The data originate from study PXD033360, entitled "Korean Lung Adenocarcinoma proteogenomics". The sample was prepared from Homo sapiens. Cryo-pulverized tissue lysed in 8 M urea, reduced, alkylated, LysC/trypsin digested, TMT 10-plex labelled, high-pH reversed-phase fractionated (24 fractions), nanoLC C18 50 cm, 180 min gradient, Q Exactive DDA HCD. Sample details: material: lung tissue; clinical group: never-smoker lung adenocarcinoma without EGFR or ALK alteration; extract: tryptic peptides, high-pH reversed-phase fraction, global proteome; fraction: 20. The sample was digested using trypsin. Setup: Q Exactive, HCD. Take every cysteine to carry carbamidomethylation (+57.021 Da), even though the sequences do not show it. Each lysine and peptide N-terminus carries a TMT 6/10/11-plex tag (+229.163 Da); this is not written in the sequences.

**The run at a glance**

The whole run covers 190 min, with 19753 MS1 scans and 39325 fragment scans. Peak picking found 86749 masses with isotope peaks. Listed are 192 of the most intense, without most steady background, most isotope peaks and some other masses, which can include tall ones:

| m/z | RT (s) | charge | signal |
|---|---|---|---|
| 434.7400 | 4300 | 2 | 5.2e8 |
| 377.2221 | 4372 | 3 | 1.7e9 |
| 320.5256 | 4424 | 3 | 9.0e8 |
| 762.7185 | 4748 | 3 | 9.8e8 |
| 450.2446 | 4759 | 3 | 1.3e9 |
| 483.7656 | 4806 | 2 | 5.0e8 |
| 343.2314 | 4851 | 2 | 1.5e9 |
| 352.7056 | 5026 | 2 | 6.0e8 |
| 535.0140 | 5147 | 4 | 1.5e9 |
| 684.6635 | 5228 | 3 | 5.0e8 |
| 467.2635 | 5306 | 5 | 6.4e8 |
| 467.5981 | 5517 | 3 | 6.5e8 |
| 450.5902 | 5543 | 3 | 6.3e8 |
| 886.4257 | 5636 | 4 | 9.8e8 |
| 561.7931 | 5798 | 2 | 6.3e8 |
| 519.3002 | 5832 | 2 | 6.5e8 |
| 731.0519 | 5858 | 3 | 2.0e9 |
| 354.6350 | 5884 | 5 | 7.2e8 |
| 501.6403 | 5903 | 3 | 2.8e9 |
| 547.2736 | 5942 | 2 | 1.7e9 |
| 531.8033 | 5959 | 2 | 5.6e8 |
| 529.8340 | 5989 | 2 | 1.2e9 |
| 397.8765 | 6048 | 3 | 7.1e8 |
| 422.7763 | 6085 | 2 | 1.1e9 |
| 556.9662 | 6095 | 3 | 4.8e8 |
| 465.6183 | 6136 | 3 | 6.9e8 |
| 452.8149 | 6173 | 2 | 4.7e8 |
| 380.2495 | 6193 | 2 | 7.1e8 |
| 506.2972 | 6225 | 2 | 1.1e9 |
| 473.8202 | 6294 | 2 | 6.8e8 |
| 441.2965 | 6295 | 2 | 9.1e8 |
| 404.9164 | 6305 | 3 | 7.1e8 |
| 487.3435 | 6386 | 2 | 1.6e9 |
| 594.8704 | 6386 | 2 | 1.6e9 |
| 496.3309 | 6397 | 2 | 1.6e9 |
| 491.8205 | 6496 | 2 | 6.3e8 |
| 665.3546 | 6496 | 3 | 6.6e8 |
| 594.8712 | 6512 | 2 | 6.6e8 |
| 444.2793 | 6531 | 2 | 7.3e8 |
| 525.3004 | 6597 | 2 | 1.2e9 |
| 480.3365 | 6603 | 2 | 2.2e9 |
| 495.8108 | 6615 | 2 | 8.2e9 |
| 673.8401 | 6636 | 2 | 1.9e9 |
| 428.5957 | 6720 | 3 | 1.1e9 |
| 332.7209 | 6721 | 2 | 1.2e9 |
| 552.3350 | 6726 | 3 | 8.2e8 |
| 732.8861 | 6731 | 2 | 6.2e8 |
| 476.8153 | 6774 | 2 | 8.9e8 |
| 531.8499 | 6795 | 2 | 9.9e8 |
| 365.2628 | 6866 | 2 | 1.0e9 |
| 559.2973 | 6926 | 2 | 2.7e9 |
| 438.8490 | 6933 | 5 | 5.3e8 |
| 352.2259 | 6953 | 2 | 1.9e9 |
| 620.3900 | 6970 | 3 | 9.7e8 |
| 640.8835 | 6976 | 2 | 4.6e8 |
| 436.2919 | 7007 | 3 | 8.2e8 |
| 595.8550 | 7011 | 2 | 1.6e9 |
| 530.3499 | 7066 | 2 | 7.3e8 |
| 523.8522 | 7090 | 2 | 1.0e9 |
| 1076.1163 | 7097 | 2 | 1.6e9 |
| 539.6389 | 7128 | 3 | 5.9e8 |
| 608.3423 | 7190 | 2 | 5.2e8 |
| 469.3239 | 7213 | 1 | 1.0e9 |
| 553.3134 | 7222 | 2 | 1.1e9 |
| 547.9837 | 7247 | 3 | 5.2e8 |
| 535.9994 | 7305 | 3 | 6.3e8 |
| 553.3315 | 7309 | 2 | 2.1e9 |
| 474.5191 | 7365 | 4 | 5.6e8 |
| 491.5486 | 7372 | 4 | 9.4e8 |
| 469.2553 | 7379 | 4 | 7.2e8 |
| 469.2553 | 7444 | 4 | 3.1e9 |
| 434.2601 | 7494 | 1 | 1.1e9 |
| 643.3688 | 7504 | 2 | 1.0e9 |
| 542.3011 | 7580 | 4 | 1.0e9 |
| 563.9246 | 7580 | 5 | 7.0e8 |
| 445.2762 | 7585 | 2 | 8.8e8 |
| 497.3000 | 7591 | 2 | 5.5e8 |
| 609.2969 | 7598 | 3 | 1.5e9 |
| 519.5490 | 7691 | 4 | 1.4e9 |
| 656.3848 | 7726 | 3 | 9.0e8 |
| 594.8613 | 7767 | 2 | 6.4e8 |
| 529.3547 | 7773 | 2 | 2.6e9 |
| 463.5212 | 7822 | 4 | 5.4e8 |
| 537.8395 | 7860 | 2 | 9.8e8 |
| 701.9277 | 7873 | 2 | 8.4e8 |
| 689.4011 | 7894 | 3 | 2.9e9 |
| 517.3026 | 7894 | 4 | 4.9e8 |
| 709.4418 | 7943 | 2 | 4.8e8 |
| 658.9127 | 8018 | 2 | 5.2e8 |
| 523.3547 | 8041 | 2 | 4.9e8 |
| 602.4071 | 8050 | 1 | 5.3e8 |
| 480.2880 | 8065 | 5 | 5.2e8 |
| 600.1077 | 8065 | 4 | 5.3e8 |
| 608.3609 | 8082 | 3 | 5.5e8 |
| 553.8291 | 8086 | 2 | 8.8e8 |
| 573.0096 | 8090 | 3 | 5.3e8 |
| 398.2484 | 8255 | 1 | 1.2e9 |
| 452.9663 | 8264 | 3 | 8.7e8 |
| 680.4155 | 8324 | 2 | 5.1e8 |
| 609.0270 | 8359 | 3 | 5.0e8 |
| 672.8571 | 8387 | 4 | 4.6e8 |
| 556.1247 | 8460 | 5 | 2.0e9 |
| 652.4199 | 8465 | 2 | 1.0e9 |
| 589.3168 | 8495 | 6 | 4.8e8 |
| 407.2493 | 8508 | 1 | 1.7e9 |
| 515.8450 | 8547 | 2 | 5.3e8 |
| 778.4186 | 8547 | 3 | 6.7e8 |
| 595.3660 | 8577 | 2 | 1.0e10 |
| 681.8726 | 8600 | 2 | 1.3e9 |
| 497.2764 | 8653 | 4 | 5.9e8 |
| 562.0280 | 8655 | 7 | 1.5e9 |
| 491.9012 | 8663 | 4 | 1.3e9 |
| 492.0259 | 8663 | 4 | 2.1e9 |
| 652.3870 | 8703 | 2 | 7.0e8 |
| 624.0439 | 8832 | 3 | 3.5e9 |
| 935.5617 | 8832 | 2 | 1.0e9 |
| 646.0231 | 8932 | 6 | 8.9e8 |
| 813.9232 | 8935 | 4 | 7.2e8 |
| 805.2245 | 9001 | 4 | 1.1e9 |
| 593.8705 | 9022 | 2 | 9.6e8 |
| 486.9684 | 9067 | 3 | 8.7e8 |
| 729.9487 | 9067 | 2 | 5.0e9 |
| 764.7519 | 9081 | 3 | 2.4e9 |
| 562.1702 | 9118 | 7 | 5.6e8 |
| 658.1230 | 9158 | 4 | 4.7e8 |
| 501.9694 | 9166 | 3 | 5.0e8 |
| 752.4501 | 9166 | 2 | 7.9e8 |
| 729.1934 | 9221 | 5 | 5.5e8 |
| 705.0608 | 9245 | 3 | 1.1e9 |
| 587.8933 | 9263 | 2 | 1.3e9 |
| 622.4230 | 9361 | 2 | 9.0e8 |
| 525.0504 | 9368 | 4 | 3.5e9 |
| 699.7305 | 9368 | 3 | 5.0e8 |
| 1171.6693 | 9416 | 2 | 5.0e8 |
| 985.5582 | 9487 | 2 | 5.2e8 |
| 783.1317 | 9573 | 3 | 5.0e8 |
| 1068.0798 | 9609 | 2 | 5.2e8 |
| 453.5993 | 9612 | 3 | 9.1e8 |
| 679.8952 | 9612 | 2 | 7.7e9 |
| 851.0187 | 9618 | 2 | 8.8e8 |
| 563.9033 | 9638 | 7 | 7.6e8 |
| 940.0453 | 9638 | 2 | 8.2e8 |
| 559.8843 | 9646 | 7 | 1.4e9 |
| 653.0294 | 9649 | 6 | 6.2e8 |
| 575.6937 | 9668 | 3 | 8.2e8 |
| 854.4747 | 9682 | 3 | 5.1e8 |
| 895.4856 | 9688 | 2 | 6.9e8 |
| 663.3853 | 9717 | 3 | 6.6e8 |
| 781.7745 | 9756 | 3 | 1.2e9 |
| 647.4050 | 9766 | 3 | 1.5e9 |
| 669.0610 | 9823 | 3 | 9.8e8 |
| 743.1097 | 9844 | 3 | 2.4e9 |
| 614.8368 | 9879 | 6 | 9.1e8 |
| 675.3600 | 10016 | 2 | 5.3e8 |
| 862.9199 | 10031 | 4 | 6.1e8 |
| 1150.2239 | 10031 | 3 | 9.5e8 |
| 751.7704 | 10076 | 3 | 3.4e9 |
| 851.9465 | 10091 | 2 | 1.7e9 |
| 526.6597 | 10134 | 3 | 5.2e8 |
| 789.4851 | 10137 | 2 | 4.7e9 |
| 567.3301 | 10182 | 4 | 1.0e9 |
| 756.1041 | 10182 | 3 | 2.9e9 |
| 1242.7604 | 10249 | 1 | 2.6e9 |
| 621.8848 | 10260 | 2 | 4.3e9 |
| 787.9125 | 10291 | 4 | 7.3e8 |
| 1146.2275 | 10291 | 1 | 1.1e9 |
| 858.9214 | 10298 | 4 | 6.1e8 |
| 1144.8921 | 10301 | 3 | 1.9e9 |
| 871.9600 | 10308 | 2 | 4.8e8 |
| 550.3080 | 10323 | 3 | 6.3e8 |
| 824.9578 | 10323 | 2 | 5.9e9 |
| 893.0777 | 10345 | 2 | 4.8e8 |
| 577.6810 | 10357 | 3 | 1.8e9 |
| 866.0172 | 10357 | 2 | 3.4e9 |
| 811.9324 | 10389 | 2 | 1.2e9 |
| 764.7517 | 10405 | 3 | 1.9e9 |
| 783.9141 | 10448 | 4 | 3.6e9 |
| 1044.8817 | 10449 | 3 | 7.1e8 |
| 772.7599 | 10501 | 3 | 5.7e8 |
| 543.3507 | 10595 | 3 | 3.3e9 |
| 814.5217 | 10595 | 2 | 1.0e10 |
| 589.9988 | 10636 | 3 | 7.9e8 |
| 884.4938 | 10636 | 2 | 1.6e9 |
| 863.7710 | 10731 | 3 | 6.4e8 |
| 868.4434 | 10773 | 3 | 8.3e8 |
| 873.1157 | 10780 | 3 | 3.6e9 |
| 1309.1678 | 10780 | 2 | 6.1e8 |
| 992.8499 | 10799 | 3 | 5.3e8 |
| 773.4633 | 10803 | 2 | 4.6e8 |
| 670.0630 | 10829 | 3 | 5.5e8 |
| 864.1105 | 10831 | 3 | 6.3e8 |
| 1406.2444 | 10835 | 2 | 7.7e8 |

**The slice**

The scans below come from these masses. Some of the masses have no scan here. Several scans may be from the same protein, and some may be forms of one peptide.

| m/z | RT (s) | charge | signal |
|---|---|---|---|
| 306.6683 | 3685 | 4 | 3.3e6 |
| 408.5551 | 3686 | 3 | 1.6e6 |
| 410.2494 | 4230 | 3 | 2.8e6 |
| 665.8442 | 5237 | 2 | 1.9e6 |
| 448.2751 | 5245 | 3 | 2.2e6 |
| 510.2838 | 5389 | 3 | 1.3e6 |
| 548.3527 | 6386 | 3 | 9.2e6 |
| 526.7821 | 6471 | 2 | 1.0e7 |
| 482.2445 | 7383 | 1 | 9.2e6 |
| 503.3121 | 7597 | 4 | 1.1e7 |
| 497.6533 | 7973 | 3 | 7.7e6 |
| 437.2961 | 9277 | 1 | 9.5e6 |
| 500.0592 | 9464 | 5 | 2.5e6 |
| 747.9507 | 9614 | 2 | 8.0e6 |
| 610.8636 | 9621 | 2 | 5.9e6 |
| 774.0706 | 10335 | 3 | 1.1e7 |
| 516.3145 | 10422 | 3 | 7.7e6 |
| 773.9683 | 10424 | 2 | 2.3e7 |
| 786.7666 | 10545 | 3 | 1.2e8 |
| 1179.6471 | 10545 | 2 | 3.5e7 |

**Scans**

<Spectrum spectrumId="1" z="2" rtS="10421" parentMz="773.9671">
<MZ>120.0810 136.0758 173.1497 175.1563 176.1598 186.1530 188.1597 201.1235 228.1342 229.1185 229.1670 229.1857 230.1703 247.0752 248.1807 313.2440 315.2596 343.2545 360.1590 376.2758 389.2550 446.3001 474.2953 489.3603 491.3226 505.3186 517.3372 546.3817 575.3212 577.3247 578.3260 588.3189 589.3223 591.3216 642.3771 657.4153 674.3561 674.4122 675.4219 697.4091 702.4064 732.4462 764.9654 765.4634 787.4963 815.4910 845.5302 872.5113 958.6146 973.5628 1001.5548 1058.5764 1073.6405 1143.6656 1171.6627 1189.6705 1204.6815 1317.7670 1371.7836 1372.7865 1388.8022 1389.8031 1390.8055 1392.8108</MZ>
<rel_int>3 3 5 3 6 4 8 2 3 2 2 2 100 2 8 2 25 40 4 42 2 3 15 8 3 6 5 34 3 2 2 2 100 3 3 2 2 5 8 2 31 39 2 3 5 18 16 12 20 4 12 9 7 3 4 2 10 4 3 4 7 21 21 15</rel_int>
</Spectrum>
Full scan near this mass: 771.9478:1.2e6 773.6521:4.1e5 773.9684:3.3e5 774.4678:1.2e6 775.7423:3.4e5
Annotated peaks: {"376.2758": "y(1) +K", "489.3603": "y(2) +L", "546.3817": "y(3) +G", "675.4219": "y(4) +E", "732.4462": "y(5) +G", "845.5302": "y(6) +L", "958.6146": "y(7) +L", "1073.6405": "y(8) +D", "1204.6815": "y(9) +M", "343.2545": "b(1) +L", "474.2953": "b(2) +M", "589.3223": "b(3) +D", "702.4064": "b(4) +L", "815.4910": "b(5) +L", "872.5113": "b(6) +G", "1001.5548": "b(7) +E", "1058.5764": "b(8) +G", "1171.6627": "b(9) +L", "657.4153": "y(4)-H2O", "315.2596": "a(1)", "446.3001": "a(2)", "674.4122": "a(4)", "787.4963": "a(5)", "973.5628": "a(7)", "1143.6656": "a(9)", "764.9654": "parent-H2O++", "201.1235": "int DL-CO", "229.1185": "int DL", "247.0752": "int MD", "360.1590": "int MDL", "230.1703": "cleaved tag", "765.4634": "parent-H2O++ 13C"}
Call: LMDLLGEGLK
Reliability: 99%

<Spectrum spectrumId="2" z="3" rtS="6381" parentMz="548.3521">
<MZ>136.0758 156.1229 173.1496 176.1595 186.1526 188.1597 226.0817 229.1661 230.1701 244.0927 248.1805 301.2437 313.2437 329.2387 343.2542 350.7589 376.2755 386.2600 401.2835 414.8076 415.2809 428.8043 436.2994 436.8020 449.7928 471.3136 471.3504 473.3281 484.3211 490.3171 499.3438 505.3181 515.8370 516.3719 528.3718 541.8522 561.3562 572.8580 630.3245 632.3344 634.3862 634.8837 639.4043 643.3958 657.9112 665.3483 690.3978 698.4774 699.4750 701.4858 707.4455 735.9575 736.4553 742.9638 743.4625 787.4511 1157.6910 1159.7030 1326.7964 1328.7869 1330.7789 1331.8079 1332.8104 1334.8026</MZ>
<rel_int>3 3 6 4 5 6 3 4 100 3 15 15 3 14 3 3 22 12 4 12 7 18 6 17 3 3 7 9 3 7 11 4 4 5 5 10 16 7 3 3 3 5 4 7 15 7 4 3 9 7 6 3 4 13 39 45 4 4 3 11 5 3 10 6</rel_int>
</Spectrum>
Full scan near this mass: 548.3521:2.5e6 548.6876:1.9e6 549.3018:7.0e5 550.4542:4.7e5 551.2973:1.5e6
Annotated peaks: {"376.2755": "y(1) +K", "490.3171": "y(2) +N", "561.3562": "y(3) +A", "690.3978": "y(4) +E", "787.4511": "y(5) +P", "572.8580": "y(6)++ +K", "657.9112": "y(8)++ +GL", "329.2387": "b(1) +V", "386.2600": "b(2) +G", "499.3438": "b(3) +L", "428.8043": "b(4)++ +K", "541.8522": "b(6)++ +PE", "634.3862": "b(8)++ +AN", "301.2437": "a(1)", "471.3504": "a(3)", "528.3718": "int GLK", "230.1701": "cleaved tag"}
Call: VGLKPEANK
Reliability: 99%

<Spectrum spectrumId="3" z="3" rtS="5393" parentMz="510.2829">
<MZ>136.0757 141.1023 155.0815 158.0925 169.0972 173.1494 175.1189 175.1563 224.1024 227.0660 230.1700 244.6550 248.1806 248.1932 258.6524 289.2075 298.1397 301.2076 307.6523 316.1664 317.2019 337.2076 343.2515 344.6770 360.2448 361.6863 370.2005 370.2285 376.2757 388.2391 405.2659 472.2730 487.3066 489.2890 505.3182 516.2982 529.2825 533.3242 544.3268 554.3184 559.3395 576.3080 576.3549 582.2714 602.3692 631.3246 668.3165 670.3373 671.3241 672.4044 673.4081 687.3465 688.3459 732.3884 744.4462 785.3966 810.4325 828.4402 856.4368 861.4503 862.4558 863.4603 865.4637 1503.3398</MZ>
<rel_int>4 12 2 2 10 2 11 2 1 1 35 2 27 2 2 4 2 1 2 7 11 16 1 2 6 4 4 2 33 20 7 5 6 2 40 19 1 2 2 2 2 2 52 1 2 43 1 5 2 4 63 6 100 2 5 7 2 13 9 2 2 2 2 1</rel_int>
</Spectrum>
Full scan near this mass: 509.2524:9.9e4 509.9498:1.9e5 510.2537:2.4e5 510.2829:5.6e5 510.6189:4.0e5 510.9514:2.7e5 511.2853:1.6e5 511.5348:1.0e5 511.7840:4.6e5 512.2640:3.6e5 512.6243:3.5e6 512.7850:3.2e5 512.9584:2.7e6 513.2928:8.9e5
Annotated peaks: {"376.2757": "y(1) +K", "505.3182": "y(2) +E", "576.3549": "y(3) +A", "673.4081": "y(4) +P", "337.2076": "y(4)++", "744.4462": "y(5) +A", "317.2019": "b(1) +S", "388.2391": "b(2) +A", "516.2982": "b(3) +Q", "631.3246": "b(4) +D", "688.3459": "b(5) +G", "785.3966": "b(6) +P", "856.4368": "b(7) +A", "487.3066": "y(2)-H2O", "370.2285": "b(2)-H2O", "670.3373": "b(5)-H2O", "671.3241": "b(5)-NH3", "289.2075": "a(1)", "360.2448": "a(2)", "828.4402": "a(7)", "141.1023": "int PA-CO", "155.0815": "int GP", "169.0972": "int PA", "298.1397": "int PAE", "230.1700": "cleaved tag"}
Call: SAQDGPAPAEK
Reliability: 99%

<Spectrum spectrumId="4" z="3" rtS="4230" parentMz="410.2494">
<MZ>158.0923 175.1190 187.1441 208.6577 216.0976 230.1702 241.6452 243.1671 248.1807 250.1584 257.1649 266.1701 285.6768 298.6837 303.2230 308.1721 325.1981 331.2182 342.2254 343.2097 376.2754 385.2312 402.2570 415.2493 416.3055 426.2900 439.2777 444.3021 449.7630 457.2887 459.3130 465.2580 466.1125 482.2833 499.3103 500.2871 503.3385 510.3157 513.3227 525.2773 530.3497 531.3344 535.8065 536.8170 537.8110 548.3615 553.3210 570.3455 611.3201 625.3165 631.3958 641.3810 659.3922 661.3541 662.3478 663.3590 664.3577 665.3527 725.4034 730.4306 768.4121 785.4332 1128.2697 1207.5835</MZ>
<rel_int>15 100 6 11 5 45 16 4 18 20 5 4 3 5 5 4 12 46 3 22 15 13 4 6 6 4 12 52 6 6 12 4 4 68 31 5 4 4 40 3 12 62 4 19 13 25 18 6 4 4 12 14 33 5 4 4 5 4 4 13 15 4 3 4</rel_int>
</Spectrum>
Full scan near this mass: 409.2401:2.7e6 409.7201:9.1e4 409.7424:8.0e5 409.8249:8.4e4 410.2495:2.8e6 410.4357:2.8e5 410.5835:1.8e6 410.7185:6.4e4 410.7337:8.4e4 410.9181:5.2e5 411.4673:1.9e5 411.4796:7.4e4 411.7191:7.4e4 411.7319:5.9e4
Annotated peaks: {"175.1190": "y(1) +R", "402.2570": "y(3) +AR", "499.3103": "y(4) +P", "250.1584": "y(4)++", "570.3455": "y(5) +A", "285.6768": "y(5)++", "785.4332": "y(7) +SQ", "449.7630": "y(8)++ +I", "331.2182": "b(1) +T", "444.3021": "b(2) +I", "531.3344": "b(3) +S", "659.3922": "b(4) +Q", "730.4306": "b(5) +A", "158.0923": "y(1)-NH3", "385.2312": "y(3)-NH3", "482.2833": "y(4)-NH3", "241.6452": "y(4)-NH3++", "553.3210": "y(5)-NH3", "768.4121": "y(7)-NH3", "426.2900": "b(2)-H2O", "513.3227": "b(3)-H2O", "641.3810": "b(4)-H2O", "303.2230": "a(1)", "416.3055": "a(2)", "503.3385": "a(3)", "631.3958": "a(4)", "216.0976": "int SQ", "325.1981": "int PAR", "230.1702": "cleaved tag"}
Call: TISQAPARR
Reliability: 99%

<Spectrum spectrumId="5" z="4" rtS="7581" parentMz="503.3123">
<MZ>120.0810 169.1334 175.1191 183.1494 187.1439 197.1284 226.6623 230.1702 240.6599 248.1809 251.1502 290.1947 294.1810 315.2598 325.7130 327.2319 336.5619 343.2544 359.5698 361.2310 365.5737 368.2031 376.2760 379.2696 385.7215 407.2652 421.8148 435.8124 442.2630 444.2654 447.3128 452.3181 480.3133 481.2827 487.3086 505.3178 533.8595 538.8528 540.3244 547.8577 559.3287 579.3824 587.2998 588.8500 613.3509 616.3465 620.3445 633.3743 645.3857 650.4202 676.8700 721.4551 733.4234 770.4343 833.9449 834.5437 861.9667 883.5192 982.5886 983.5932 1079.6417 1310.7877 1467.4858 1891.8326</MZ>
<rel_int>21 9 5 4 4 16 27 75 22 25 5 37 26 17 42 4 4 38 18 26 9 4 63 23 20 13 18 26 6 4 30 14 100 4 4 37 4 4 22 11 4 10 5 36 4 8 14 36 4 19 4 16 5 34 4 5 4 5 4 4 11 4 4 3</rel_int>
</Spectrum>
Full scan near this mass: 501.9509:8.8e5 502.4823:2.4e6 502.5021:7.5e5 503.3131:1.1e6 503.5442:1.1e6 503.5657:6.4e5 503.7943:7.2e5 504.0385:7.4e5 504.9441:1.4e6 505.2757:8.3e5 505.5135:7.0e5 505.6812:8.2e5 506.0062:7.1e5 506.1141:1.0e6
Annotated peaks: {"376.2760": "y(1) +K", "505.3178": "y(2) +E", "633.3743": "y(3) +Q", "770.4343": "y(4) +H", "385.7215": "y(4)++", "883.5192": "y(5) +I", "442.2630": "y(5)++", "982.5886": "y(6) +V", "1079.6417": "y(7) +P", "540.3244": "y(7)++", "588.8500": "y(8)++ +P", "343.2544": "b(1) +L", "480.3133": "b(2) +H", "240.6599": "b(2)++", "579.3824": "b(3) +V", "290.1947": "b(3)++", "650.4202": "b(4) +A", "325.7130": "b(4)++", "721.4551": "b(5) +A", "361.2310": "b(5)++", "834.5437": "b(6) +L", "487.3086": "y(2)-H2O", "616.3465": "y(3)-NH3", "315.2598": "a(1)", "452.3181": "a(2)", "169.1334": "int PV-CO", "197.1284": "int PV", "251.1502": "int IH", "294.1810": "int PPV", "407.2652": "int LPPV", "230.1702": "cleaved tag", "983.5932": "y(6) 13C"}
Call: LHVAALPPVIHQEK
Reliability: 99%

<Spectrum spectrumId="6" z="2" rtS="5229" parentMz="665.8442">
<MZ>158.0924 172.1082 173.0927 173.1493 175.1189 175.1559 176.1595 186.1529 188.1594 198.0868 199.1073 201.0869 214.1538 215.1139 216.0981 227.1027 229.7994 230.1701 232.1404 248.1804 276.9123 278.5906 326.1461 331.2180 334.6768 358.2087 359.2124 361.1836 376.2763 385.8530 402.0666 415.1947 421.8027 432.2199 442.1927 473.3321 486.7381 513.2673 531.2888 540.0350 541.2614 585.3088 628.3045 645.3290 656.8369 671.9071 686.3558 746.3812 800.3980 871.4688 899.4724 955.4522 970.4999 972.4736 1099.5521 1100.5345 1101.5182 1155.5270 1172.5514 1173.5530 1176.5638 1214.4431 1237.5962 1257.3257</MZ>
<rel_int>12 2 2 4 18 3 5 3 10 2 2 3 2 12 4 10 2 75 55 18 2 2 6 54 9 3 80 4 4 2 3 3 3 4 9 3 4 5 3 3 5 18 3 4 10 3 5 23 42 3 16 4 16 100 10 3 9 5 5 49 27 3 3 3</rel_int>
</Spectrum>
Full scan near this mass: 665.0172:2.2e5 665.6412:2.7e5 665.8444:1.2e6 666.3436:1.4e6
Annotated peaks: {"175.1189": "y(1) +R", "232.1404": "y(2) +G", "361.1836": "y(3) +E", "432.2199": "y(4) +A", "531.2888": "y(5) +V", "645.3290": "y(6) +N", "746.3812": "y(7) +T", "972.4736": "y(9) +PE", "486.7381": "y(9)++", "359.2124": "b(1) +E", "585.3088": "b(3) +PE", "686.3558": "b(4) +T", "800.3980": "b(5) +N", "899.4724": "b(6) +V", "970.4999": "b(7) +A", "1099.5521": "b(8) +E", "158.0924": "y(1)-NH3", "215.1139": "y(2)-NH3", "415.1947": "y(4)-NH3", "628.3045": "y(6)-NH3", "955.4522": "y(9)-NH3", "331.2180": "a(1)", "871.4688": "a(6)", "656.8369": "parent-H2O++", "173.0927": "int AE-CO", "198.0868": "int TN-H2O", "199.1073": "int PE-CO", "201.0869": "int AE", "216.0981": "int TN", "227.1027": "int PE", "442.1927": "int PETN", "541.2614": "int PETNV", "230.1701": "cleaved tag"}
Call: EPETNVAEGR
Reliability: 99%

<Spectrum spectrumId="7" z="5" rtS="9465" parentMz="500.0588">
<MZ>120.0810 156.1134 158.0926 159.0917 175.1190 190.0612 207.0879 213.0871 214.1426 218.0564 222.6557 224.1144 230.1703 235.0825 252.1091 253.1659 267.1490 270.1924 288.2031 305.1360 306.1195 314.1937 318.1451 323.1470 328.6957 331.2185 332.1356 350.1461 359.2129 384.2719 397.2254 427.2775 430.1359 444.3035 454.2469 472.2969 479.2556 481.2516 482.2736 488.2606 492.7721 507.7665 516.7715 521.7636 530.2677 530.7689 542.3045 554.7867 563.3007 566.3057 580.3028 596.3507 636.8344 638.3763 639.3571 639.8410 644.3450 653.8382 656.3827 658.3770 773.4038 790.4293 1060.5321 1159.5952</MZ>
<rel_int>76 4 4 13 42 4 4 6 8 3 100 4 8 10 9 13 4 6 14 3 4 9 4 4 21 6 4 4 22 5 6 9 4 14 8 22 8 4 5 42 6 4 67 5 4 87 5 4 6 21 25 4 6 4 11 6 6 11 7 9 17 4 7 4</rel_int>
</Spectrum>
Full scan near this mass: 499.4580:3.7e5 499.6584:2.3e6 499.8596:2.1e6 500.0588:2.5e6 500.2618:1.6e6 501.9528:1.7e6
Annotated peaks: {"175.1190": "y(1) +R", "331.2185": "y(2) +R", "444.3035": "y(3) +L", "222.6557": "y(3)++", "656.3827": "y(5) +PD", "328.6957": "y(5)++", "397.2254": "y(6)++ +H", "454.2469": "y(7)++ +N", "563.3007": "y(9)++ +FA", "636.8344": "y(10)++ +F", "359.2129": "b(1) +E", "472.2969": "b(2) +I", "658.3770": "b(3) +W", "773.4038": "b(4) +D", "158.0926": "y(1)-NH3", "314.1937": "y(2)-NH3", "427.2775": "y(3)-NH3", "214.1426": "y(3)-NH3++", "542.3045": "y(4)-NH3", "638.3763": "y(5)-H2O", "639.3571": "y(5)-NH3", "481.2516": "y(8)-NH3++", "554.7867": "y(9)-NH3++", "1060.5321": "b(7)-CH4SO", "1159.5952": "b(8)-CH4SO", "213.0871": "int PD", "224.1144": "int NH-CO", "252.1091": "int NH", "270.1924": "int LR", "323.1470": "int ANH", "350.1461": "int HPD", "482.2736": "int PDLR", "120.0810": "Imm-F", "159.0917": "Imm-W", "230.1703": "cleaved tag"}
Call: EIWDM(+15.99)FGVFFANHPDLRR at M+1
Reliability: 99%

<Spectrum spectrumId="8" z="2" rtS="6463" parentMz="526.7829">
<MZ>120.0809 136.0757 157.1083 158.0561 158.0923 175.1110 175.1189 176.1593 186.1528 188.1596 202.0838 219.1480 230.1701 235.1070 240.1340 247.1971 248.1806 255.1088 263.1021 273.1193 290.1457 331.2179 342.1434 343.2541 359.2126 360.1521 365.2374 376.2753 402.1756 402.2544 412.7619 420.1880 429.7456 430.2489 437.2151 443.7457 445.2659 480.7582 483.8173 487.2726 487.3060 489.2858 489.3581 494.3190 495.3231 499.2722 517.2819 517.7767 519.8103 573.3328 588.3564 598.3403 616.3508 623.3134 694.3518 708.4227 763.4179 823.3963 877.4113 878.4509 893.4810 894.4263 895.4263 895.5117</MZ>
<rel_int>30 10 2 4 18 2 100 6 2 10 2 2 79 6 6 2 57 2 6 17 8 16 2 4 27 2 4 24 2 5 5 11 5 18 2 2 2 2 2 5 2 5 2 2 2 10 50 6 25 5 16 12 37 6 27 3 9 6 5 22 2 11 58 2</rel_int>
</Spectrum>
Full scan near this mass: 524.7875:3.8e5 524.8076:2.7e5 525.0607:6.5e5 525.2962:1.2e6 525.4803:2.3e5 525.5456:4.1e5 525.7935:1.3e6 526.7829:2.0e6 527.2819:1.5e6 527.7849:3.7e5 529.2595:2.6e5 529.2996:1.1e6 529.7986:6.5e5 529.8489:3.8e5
Annotated peaks: {"175.1189": "y(1) +R", "290.1457": "y(2) +D", "437.2151": "y(3) +F", "623.3134": "y(5) +SV", "694.3518": "y(6) +A", "359.2126": "b(1) +E", "430.2489": "b(2) +A", "517.2819": "b(3) +S", "616.3508": "b(4) +V", "763.4179": "b(5) +F", "878.4509": "b(6) +D", "157.1083": "y(1)-H2O", "158.0923": "y(1)-NH3", "273.1193": "y(2)-NH3", "420.1880": "y(3)-NH3", "499.2722": "b(3)-H2O", "598.3403": "b(4)-H2O", "331.2179": "a(1)", "402.2544": "a(2)", "489.2858": "a(3)", "588.3564": "a(4)", "517.7767": "parent-H2O++", "235.1070": "int FD-CO", "263.1021": "int FD", "120.0809": "Imm-F", "230.1701": "cleaved tag"}
Call: EASVFDR
Reliability: 99%

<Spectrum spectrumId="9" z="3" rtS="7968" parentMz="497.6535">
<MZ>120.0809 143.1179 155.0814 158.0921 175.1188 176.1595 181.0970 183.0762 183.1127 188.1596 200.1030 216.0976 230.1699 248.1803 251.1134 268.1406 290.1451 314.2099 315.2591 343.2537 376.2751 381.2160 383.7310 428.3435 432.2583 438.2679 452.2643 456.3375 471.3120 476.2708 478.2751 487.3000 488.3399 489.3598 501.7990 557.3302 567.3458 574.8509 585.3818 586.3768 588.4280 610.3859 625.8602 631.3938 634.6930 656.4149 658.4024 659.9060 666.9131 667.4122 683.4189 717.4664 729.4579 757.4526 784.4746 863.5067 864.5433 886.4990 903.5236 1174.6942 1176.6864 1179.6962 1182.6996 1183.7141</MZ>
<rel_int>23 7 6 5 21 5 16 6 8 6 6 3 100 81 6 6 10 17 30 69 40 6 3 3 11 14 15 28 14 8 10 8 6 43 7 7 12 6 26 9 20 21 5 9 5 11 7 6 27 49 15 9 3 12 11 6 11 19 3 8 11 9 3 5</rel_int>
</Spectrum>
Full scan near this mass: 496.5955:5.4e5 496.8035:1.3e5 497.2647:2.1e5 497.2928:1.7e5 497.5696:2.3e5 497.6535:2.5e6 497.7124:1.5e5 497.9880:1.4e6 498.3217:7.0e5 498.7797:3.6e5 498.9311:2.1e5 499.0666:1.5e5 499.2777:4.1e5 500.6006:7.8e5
Annotated peaks: {"376.2751": "y(1) +K", "489.3598": "y(2) +L", "588.4280": "y(3) +V", "717.4664": "y(4) +E", "864.5433": "y(5) +F", "574.8509": "y(7)++ +QR", "343.2537": "b(1) +I", "471.3120": "b(2) +Q", "314.2099": "b(3)++ +R", "903.5236": "b(5) +FE", "452.2643": "b(5)++", "501.7990": "b(6)++ +V", "610.3859": "b(3)-NH3", "757.4526": "b(4)-NH3", "886.4990": "b(5)-NH3", "315.2591": "a(1)", "120.0809": "Imm-F", "230.1699": "cleaved tag"}
Call: IQRFEVLK
Reliability: 99%

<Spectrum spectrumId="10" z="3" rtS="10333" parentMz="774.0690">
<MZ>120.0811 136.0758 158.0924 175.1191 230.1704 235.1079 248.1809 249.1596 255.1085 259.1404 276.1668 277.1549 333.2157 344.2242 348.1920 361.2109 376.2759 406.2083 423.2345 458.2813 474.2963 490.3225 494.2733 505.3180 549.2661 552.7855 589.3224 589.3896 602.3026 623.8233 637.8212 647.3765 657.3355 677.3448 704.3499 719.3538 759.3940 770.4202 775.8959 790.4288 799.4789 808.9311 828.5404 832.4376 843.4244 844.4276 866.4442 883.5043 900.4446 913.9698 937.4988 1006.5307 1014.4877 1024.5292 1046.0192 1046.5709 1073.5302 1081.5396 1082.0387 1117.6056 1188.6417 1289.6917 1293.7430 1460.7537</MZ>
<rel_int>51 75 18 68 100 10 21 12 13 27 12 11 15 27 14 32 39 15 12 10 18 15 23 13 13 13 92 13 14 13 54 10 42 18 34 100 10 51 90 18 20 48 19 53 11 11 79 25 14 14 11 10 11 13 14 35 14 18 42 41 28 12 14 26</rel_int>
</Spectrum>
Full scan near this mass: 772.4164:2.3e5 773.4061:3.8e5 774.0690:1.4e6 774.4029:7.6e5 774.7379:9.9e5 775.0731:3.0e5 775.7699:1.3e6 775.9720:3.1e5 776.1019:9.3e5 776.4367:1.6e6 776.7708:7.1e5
Annotated peaks: {"175.1191": "y(1) +R", "276.1668": "y(2) +T", "423.2345": "y(3) +F", "494.2733": "y(4) +A", "657.3355": "y(5) +Y", "770.4202": "y(6) +L", "883.5043": "y(7) +L", "1046.5709": "y(8) +Y", "1117.6056": "y(9) +A", "1188.6417": "y(10) +A", "1289.6917": "y(11) +T", "1460.7537": "y(13) +GN", "808.9311": "y(14)++ +R", "866.4442": "y(15)++ +D", "361.2109": "b(1) +M", "474.2963": "b(2) +L", "589.3224": "b(3) +D", "704.3499": "b(4) +D", "602.3026": "b(9)++", "637.8212": "b(10)++ +A", "719.3538": "b(11)++ +Y", "775.8959": "b(12)++ +L", "832.4376": "b(13)++ +L", "913.9698": "b(14)++ +Y", "158.0924": "y(1)-NH3", "259.1404": "y(2)-NH3", "406.2083": "y(3)-NH3", "843.4244": "b(5)-NH3", "900.4446": "b(6)-NH3", "1014.4877": "b(7)-NH3", "333.2157": "a(1)", "235.1079": "int AY", "249.1596": "int YL-CO", "277.1549": "int YL", "348.1920": "int AYL", "120.0811": "Imm-F", "136.0758": "Imm-Y", "230.1704": "cleaved tag", "844.4276": "b(5)-NH3 13C"}
Call: MLDDRGNTAAYLLYAFTR
Reliability: 99%

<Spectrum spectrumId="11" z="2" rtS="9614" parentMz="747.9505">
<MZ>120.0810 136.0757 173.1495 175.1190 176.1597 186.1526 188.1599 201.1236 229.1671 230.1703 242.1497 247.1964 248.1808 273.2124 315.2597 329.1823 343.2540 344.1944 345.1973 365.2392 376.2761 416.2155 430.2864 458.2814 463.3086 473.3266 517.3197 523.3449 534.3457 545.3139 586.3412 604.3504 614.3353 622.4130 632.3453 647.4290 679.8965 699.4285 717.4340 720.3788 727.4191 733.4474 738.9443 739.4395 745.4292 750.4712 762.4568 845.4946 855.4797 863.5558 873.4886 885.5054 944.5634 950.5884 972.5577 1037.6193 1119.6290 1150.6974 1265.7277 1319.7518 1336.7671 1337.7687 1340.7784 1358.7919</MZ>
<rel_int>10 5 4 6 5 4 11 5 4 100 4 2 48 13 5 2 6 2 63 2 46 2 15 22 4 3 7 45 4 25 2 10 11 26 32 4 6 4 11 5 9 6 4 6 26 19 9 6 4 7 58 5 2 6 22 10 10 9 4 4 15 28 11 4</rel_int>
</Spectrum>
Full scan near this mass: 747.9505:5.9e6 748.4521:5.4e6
Annotated peaks: {"376.2761": "y(1) +K", "523.3449": "y(2) +F", "622.4130": "y(3) +V", "750.4712": "y(4) +Q", "863.5558": "y(5) +L", "950.5884": "y(6) +S", "1037.6193": "y(7) +S", "1150.6974": "y(8) +L", "345.1973": "b(1) +D", "458.2814": "b(2) +L", "545.3139": "b(3) +S", "632.3453": "b(4) +S", "745.4292": "b(5) +L", "873.4886": "b(6) +Q", "972.5577": "b(7) +V", "1119.6290": "b(8) +F", "733.4474": "y(4)-NH3", "614.3353": "b(4)-H2O", "727.4191": "b(5)-H2O", "855.4797": "b(6)-H2O", "430.2864": "a(2)", "517.3197": "a(3)", "604.3504": "a(4)", "717.4340": "a(5)", "845.4946": "a(6)", "944.5634": "a(7)", "738.9443": "parent-H2O++", "739.4395": "parent-NH3++", "201.1236": "int LS", "242.1497": "int LQ", "329.1823": "int SLQ", "416.2155": "int SSLQ", "120.0810": "Imm-F", "230.1703": "cleaved tag"}
Call: DLSSLQVFK
Reliability: 99%

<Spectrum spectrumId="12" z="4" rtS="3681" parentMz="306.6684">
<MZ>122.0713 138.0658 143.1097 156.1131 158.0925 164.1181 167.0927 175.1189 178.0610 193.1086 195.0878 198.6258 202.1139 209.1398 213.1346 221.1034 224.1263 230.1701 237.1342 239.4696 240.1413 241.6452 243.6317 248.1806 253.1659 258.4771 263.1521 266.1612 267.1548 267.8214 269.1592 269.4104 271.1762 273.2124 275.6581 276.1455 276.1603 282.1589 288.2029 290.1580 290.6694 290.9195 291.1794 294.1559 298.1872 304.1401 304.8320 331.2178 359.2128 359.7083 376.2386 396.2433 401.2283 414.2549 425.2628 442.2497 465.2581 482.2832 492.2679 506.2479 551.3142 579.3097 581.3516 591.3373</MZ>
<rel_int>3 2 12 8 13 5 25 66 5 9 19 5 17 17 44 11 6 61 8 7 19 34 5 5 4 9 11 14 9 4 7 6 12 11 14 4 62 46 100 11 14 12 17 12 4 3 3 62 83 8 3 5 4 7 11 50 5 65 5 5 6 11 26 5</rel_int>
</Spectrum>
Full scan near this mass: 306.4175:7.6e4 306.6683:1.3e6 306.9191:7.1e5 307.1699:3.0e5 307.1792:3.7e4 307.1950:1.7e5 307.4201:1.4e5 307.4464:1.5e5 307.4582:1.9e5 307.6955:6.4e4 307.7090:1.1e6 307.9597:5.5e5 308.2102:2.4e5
Annotated peaks: {"175.1189": "y(1) +R", "288.2029": "y(2) +L", "425.2628": "y(3) +H", "213.1346": "y(3)++", "482.2832": "y(4) +G", "241.6452": "y(4)++", "581.3516": "y(5) +V", "291.1794": "y(5)++", "359.7083": "y(6)++ +H", "240.1413": "y(6)+++", "359.2128": "b(1) +E", "506.2479": "b(2) +M(+15.99)", "158.0925": "y(1)-NH3", "271.1762": "y(2)-NH3", "465.2581": "y(4)-NH3", "442.2497": "b(2)-CH4SO", "579.3097": "b(3)-CH4SO", "331.2178": "a(1)", "290.6694": "parent-CH4SO++++", "167.0927": "int GH-CO", "195.0878": "int GH", "209.1398": "int HV-CO", "237.1342": "int HV", "294.1559": "int HVG", "230.1701": "cleaved tag", "290.9195": "parent-CH4SO++++ 13C"}
Call: EM(+15.99)HVGHLR
Reliability: 99%

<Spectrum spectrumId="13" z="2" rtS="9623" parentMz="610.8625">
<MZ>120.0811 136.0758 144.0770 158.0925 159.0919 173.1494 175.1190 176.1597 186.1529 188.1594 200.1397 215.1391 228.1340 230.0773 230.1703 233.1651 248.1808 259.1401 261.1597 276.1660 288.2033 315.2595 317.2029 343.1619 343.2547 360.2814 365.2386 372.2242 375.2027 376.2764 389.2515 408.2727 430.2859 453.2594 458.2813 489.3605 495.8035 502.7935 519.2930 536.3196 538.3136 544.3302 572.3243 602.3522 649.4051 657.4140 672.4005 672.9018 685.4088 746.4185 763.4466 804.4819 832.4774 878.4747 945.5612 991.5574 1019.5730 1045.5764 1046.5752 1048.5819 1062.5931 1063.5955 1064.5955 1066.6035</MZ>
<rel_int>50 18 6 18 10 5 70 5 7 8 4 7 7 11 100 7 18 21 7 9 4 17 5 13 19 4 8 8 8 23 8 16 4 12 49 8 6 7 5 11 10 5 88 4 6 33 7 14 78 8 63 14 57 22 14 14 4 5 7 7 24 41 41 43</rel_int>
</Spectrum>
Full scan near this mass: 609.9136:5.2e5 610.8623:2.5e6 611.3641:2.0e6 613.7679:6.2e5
Annotated peaks: {"175.1190": "y(1) +R", "276.1660": "y(2) +T", "389.2515": "y(3) +L", "536.3196": "y(4) +F", "649.4051": "y(5) +I", "763.4466": "y(6) +N", "878.4747": "y(7) +D", "343.2547": "b(1) +L", "458.2813": "b(2) +D", "572.3243": "b(3) +N", "685.4088": "b(4) +I", "832.4774": "b(5) +F", "945.5612": "b(6) +L", "158.0925": "y(1)-NH3", "259.1401": "y(2)-NH3", "372.2242": "y(3)-NH3", "519.2930": "y(4)-NH3", "746.4185": "y(6)-NH3", "315.2595": "a(1)", "430.2859": "a(2)", "544.3302": "a(3)", "657.4140": "a(4)", "804.4819": "a(5)", "602.3522": "parent-NH3++", "200.1397": "int NI-CO", "215.1391": "int LT", "228.1340": "int NI", "230.0773": "int DN", "233.1651": "int IF-CO", "261.1597": "int IF", "343.1619": "int DNI", "375.2027": "int NIF", "120.0811": "Imm-F", "230.1703": "cleaved tag"}
Call: LDNIFLTR
Reliability: 99%

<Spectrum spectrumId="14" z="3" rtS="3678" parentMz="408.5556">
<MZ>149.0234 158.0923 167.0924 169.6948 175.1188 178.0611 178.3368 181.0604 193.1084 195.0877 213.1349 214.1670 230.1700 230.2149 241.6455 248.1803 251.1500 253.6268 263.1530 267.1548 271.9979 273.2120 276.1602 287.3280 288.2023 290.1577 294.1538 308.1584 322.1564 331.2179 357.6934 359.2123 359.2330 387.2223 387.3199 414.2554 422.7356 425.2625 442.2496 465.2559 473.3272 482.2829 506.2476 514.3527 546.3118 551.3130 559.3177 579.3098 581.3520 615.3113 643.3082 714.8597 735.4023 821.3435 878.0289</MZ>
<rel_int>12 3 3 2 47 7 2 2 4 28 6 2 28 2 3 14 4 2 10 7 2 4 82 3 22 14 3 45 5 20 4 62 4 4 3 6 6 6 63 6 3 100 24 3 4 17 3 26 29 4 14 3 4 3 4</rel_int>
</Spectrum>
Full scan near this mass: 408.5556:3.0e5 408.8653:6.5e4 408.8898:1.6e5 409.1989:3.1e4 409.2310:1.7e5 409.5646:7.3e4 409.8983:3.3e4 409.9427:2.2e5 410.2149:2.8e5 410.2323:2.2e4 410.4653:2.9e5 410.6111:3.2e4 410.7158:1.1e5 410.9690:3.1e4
The same neutral mass as scan 12, at another charge and at about the same time. Shared peaks include scan 12's b(2), y(1), y(2), y(3), y(3)++, y(4), y(4)++ and y(5).
Annotated peaks: {"175.1188": "y(1) +R", "288.2023": "y(2) +L", "425.2625": "y(3) +H", "213.1349": "y(3)++", "482.2829": "y(4) +G", "241.6455": "y(4)++", "581.3520": "y(5) +V", "359.2123": "b(1) +E", "506.2476": "b(2) +M(+15.99)", "643.3082": "b(3) +H", "322.1564": "b(3)++", "158.0923": "y(1)-NH3", "465.2559": "y(4)-NH3", "442.2496": "b(2)-CH4SO", "579.3098": "b(3)-CH4SO", "735.4023": "b(5)-CH4SO", "331.2179": "a(1)", "615.3113": "a(3)", "387.2223": "parent-CH4SO+++", "167.0924": "int GH-CO", "195.0877": "int GH", "251.1500": "int HL", "294.1538": "int HVG", "230.1700": "cleaved tag"}
Call: EM(+15.99)HVGHLR
Reliability: 99%

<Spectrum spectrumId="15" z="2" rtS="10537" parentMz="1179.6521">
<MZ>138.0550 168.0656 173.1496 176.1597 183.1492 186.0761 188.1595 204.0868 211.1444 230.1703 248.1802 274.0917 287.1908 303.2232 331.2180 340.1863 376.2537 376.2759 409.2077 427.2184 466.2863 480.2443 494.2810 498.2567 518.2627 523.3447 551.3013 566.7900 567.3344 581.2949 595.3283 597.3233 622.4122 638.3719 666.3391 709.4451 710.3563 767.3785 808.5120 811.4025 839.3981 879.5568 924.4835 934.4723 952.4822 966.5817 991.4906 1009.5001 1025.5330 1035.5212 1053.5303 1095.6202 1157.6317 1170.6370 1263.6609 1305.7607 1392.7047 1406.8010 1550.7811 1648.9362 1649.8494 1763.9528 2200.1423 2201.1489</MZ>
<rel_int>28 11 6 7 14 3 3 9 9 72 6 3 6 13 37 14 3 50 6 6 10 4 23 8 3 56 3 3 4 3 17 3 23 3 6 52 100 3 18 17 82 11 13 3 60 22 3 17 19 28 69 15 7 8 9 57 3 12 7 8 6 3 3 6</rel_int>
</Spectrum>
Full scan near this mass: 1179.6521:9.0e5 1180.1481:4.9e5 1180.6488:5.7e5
Annotated peaks: {"376.2759": "y(1) +K", "523.3447": "y(2) +F", "622.4122": "y(3) +V", "709.4451": "y(4) +S", "808.5120": "y(5) +V", "879.5568": "y(6) +A", "966.5817": "y(7) +S", "1095.6202": "y(8) +E", "1305.7607": "y(10) +PI", "1406.8010": "y(11) +T", "1648.9362": "y(13) +EL", "1763.9528": "y(14) +D", "331.2180": "b(1) +T", "494.2810": "b(2) +Y", "595.3283": "b(3) +T", "710.3563": "b(4) +D", "839.3981": "b(5) +E", "952.4822": "b(6) +L", "1053.5303": "b(7) +T", "1263.6609": "b(9) +PI", "1392.7047": "b(10) +E", "1550.7811": "b(12) +SA", "1649.8494": "b(13) +V", "934.4723": "b(6)-H2O", "1035.5212": "b(7)-H2O", "303.2232": "a(1)", "466.2863": "a(2)", "567.3344": "a(3)", "811.4025": "a(5)", "924.4835": "a(6)", "1025.5330": "a(7)", "1170.6370": "parent-H2O++", "183.1492": "int PI-CO", "211.1444": "int PI", "340.1863": "int PIE", "427.2184": "int PIES", "498.2567": "int PIESA", "597.3233": "int PIESAV", "230.1703": "cleaved tag"}
Call: TYTDELTPIESAVSVFK
Reliability: 90%

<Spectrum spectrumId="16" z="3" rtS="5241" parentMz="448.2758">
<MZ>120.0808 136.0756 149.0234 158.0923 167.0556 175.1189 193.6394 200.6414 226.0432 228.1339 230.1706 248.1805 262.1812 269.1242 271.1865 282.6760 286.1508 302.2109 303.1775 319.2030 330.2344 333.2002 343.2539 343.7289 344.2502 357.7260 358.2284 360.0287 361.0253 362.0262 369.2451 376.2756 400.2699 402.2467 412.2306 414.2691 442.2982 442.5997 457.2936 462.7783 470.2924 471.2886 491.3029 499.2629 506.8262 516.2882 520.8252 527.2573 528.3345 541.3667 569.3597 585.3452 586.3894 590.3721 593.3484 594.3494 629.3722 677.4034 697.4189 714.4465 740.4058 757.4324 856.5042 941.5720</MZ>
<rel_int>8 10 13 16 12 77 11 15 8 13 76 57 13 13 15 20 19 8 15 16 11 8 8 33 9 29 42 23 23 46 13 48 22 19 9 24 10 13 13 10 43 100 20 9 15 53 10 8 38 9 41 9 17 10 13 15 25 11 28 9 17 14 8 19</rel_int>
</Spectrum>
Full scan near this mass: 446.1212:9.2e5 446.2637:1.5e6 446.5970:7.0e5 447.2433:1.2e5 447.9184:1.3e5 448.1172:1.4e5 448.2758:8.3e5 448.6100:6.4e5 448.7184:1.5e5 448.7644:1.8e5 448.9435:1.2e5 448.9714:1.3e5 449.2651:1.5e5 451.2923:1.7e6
Annotated peaks: {"175.1189": "y(1) +R", "303.1775": "y(2) +Q", "402.2467": "y(3) +V", "516.2882": "y(4) +N", "629.3722": "y(5) +L", "757.4324": "y(6) +Q", "856.5042": "y(7) +V", "193.6394": "b(1)++ +R", "586.3894": "b(3) +TV", "714.4465": "b(4) +Q", "357.7260": "b(4)++", "414.2691": "b(5)++ +L", "941.5720": "b(6) +N", "471.2886": "b(6)++", "520.8252": "b(7)++ +V", "158.0923": "y(1)-NH3", "286.1508": "y(2)-NH3", "499.2629": "y(4)-NH3", "740.4058": "y(6)-NH3", "470.2924": "b(2)-NH3", "569.3597": "b(3)-NH3", "697.4189": "b(4)-NH3", "462.7783": "b(6)-NH3++", "442.5997": "parent-NH3+++", "228.1339": "int VQ", "230.1706": "cleaved tag"}
Call: RTVQLNVQR
Reliability: 99%

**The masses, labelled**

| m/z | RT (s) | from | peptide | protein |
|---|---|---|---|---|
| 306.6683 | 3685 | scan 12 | EM(+15.99)HVGHLR | RARS1 |
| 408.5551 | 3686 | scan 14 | EM(+15.99)HVGHLR | RARS1 |
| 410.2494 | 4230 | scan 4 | TISQAPARR | ELAC2 |
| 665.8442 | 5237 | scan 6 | EPETNVAEGR | MXRA5 |
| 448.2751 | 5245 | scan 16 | RTVQLNVQR | MXRA5 |
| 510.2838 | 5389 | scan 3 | SAQDGPAPAEK | ELAC2 |
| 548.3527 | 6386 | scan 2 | VGLKPEANK | MXRA5 |
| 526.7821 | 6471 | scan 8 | EASVFDR | MXRA5 |
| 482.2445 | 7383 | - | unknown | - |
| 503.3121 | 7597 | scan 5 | LHVAALPPVIHQEK | MXRA5 |
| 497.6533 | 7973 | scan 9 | IQRFEVLK | MXRA5 |
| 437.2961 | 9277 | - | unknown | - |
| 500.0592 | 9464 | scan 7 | EIWDM(+15.99)FGVFFANHPDLRR at M+1 | NDUFS3 |
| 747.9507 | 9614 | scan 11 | DLSSLQVFK | MXRA5 |
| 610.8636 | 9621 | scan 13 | LDNIFLTR | ELAC2 |
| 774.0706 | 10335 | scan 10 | MLDDRGNTAAYLLYAFTR | RARS1 |
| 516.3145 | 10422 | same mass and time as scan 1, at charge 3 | LMDLLGEGLK | RARS1 |
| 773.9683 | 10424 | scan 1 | LMDLLGEGLK | RARS1 |
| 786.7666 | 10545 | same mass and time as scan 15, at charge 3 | TYTDELTPIESAVSVFK | NDUFS3 |
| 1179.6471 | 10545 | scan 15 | TYTDELTPIESAVSVFK | NDUFS3 |

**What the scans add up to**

- Scans 1, 10, 12 and 14: 3 peptides of Arginine--tRNA ligase, cytoplasmic (RARS1, P54136). These scans cover residues 206-213, 462-471 and 523-540 of its 660 residues.
- Scans 2, 5, 6, 8, 9, 11 and 16: 7 peptides of Matrix-remodeling-associated protein 5 (MXRA5, Q9NR99). These scans cover residues 101-109, 753-762, 1902-1909, 2040-2053, 2133-2141, 2633-2641 and 2700-2706 of its 2828 residues.
- Scans 3, 4 and 13: 3 peptides of Zinc phosphodiesterase ELAC protein 2 (ELAC2, Q9BQ52). These scans cover residues 21-29, 105-112 and 466-476 of its 826 residues.
- Scans 7 and 15: 2 peptides of NADH dehydrogenase [ubiquinone] iron-sulfur protein 3, mitochondrial (NDUFS3, O75489). These scans cover residues 145-161 and 169-186 of its 264 residues.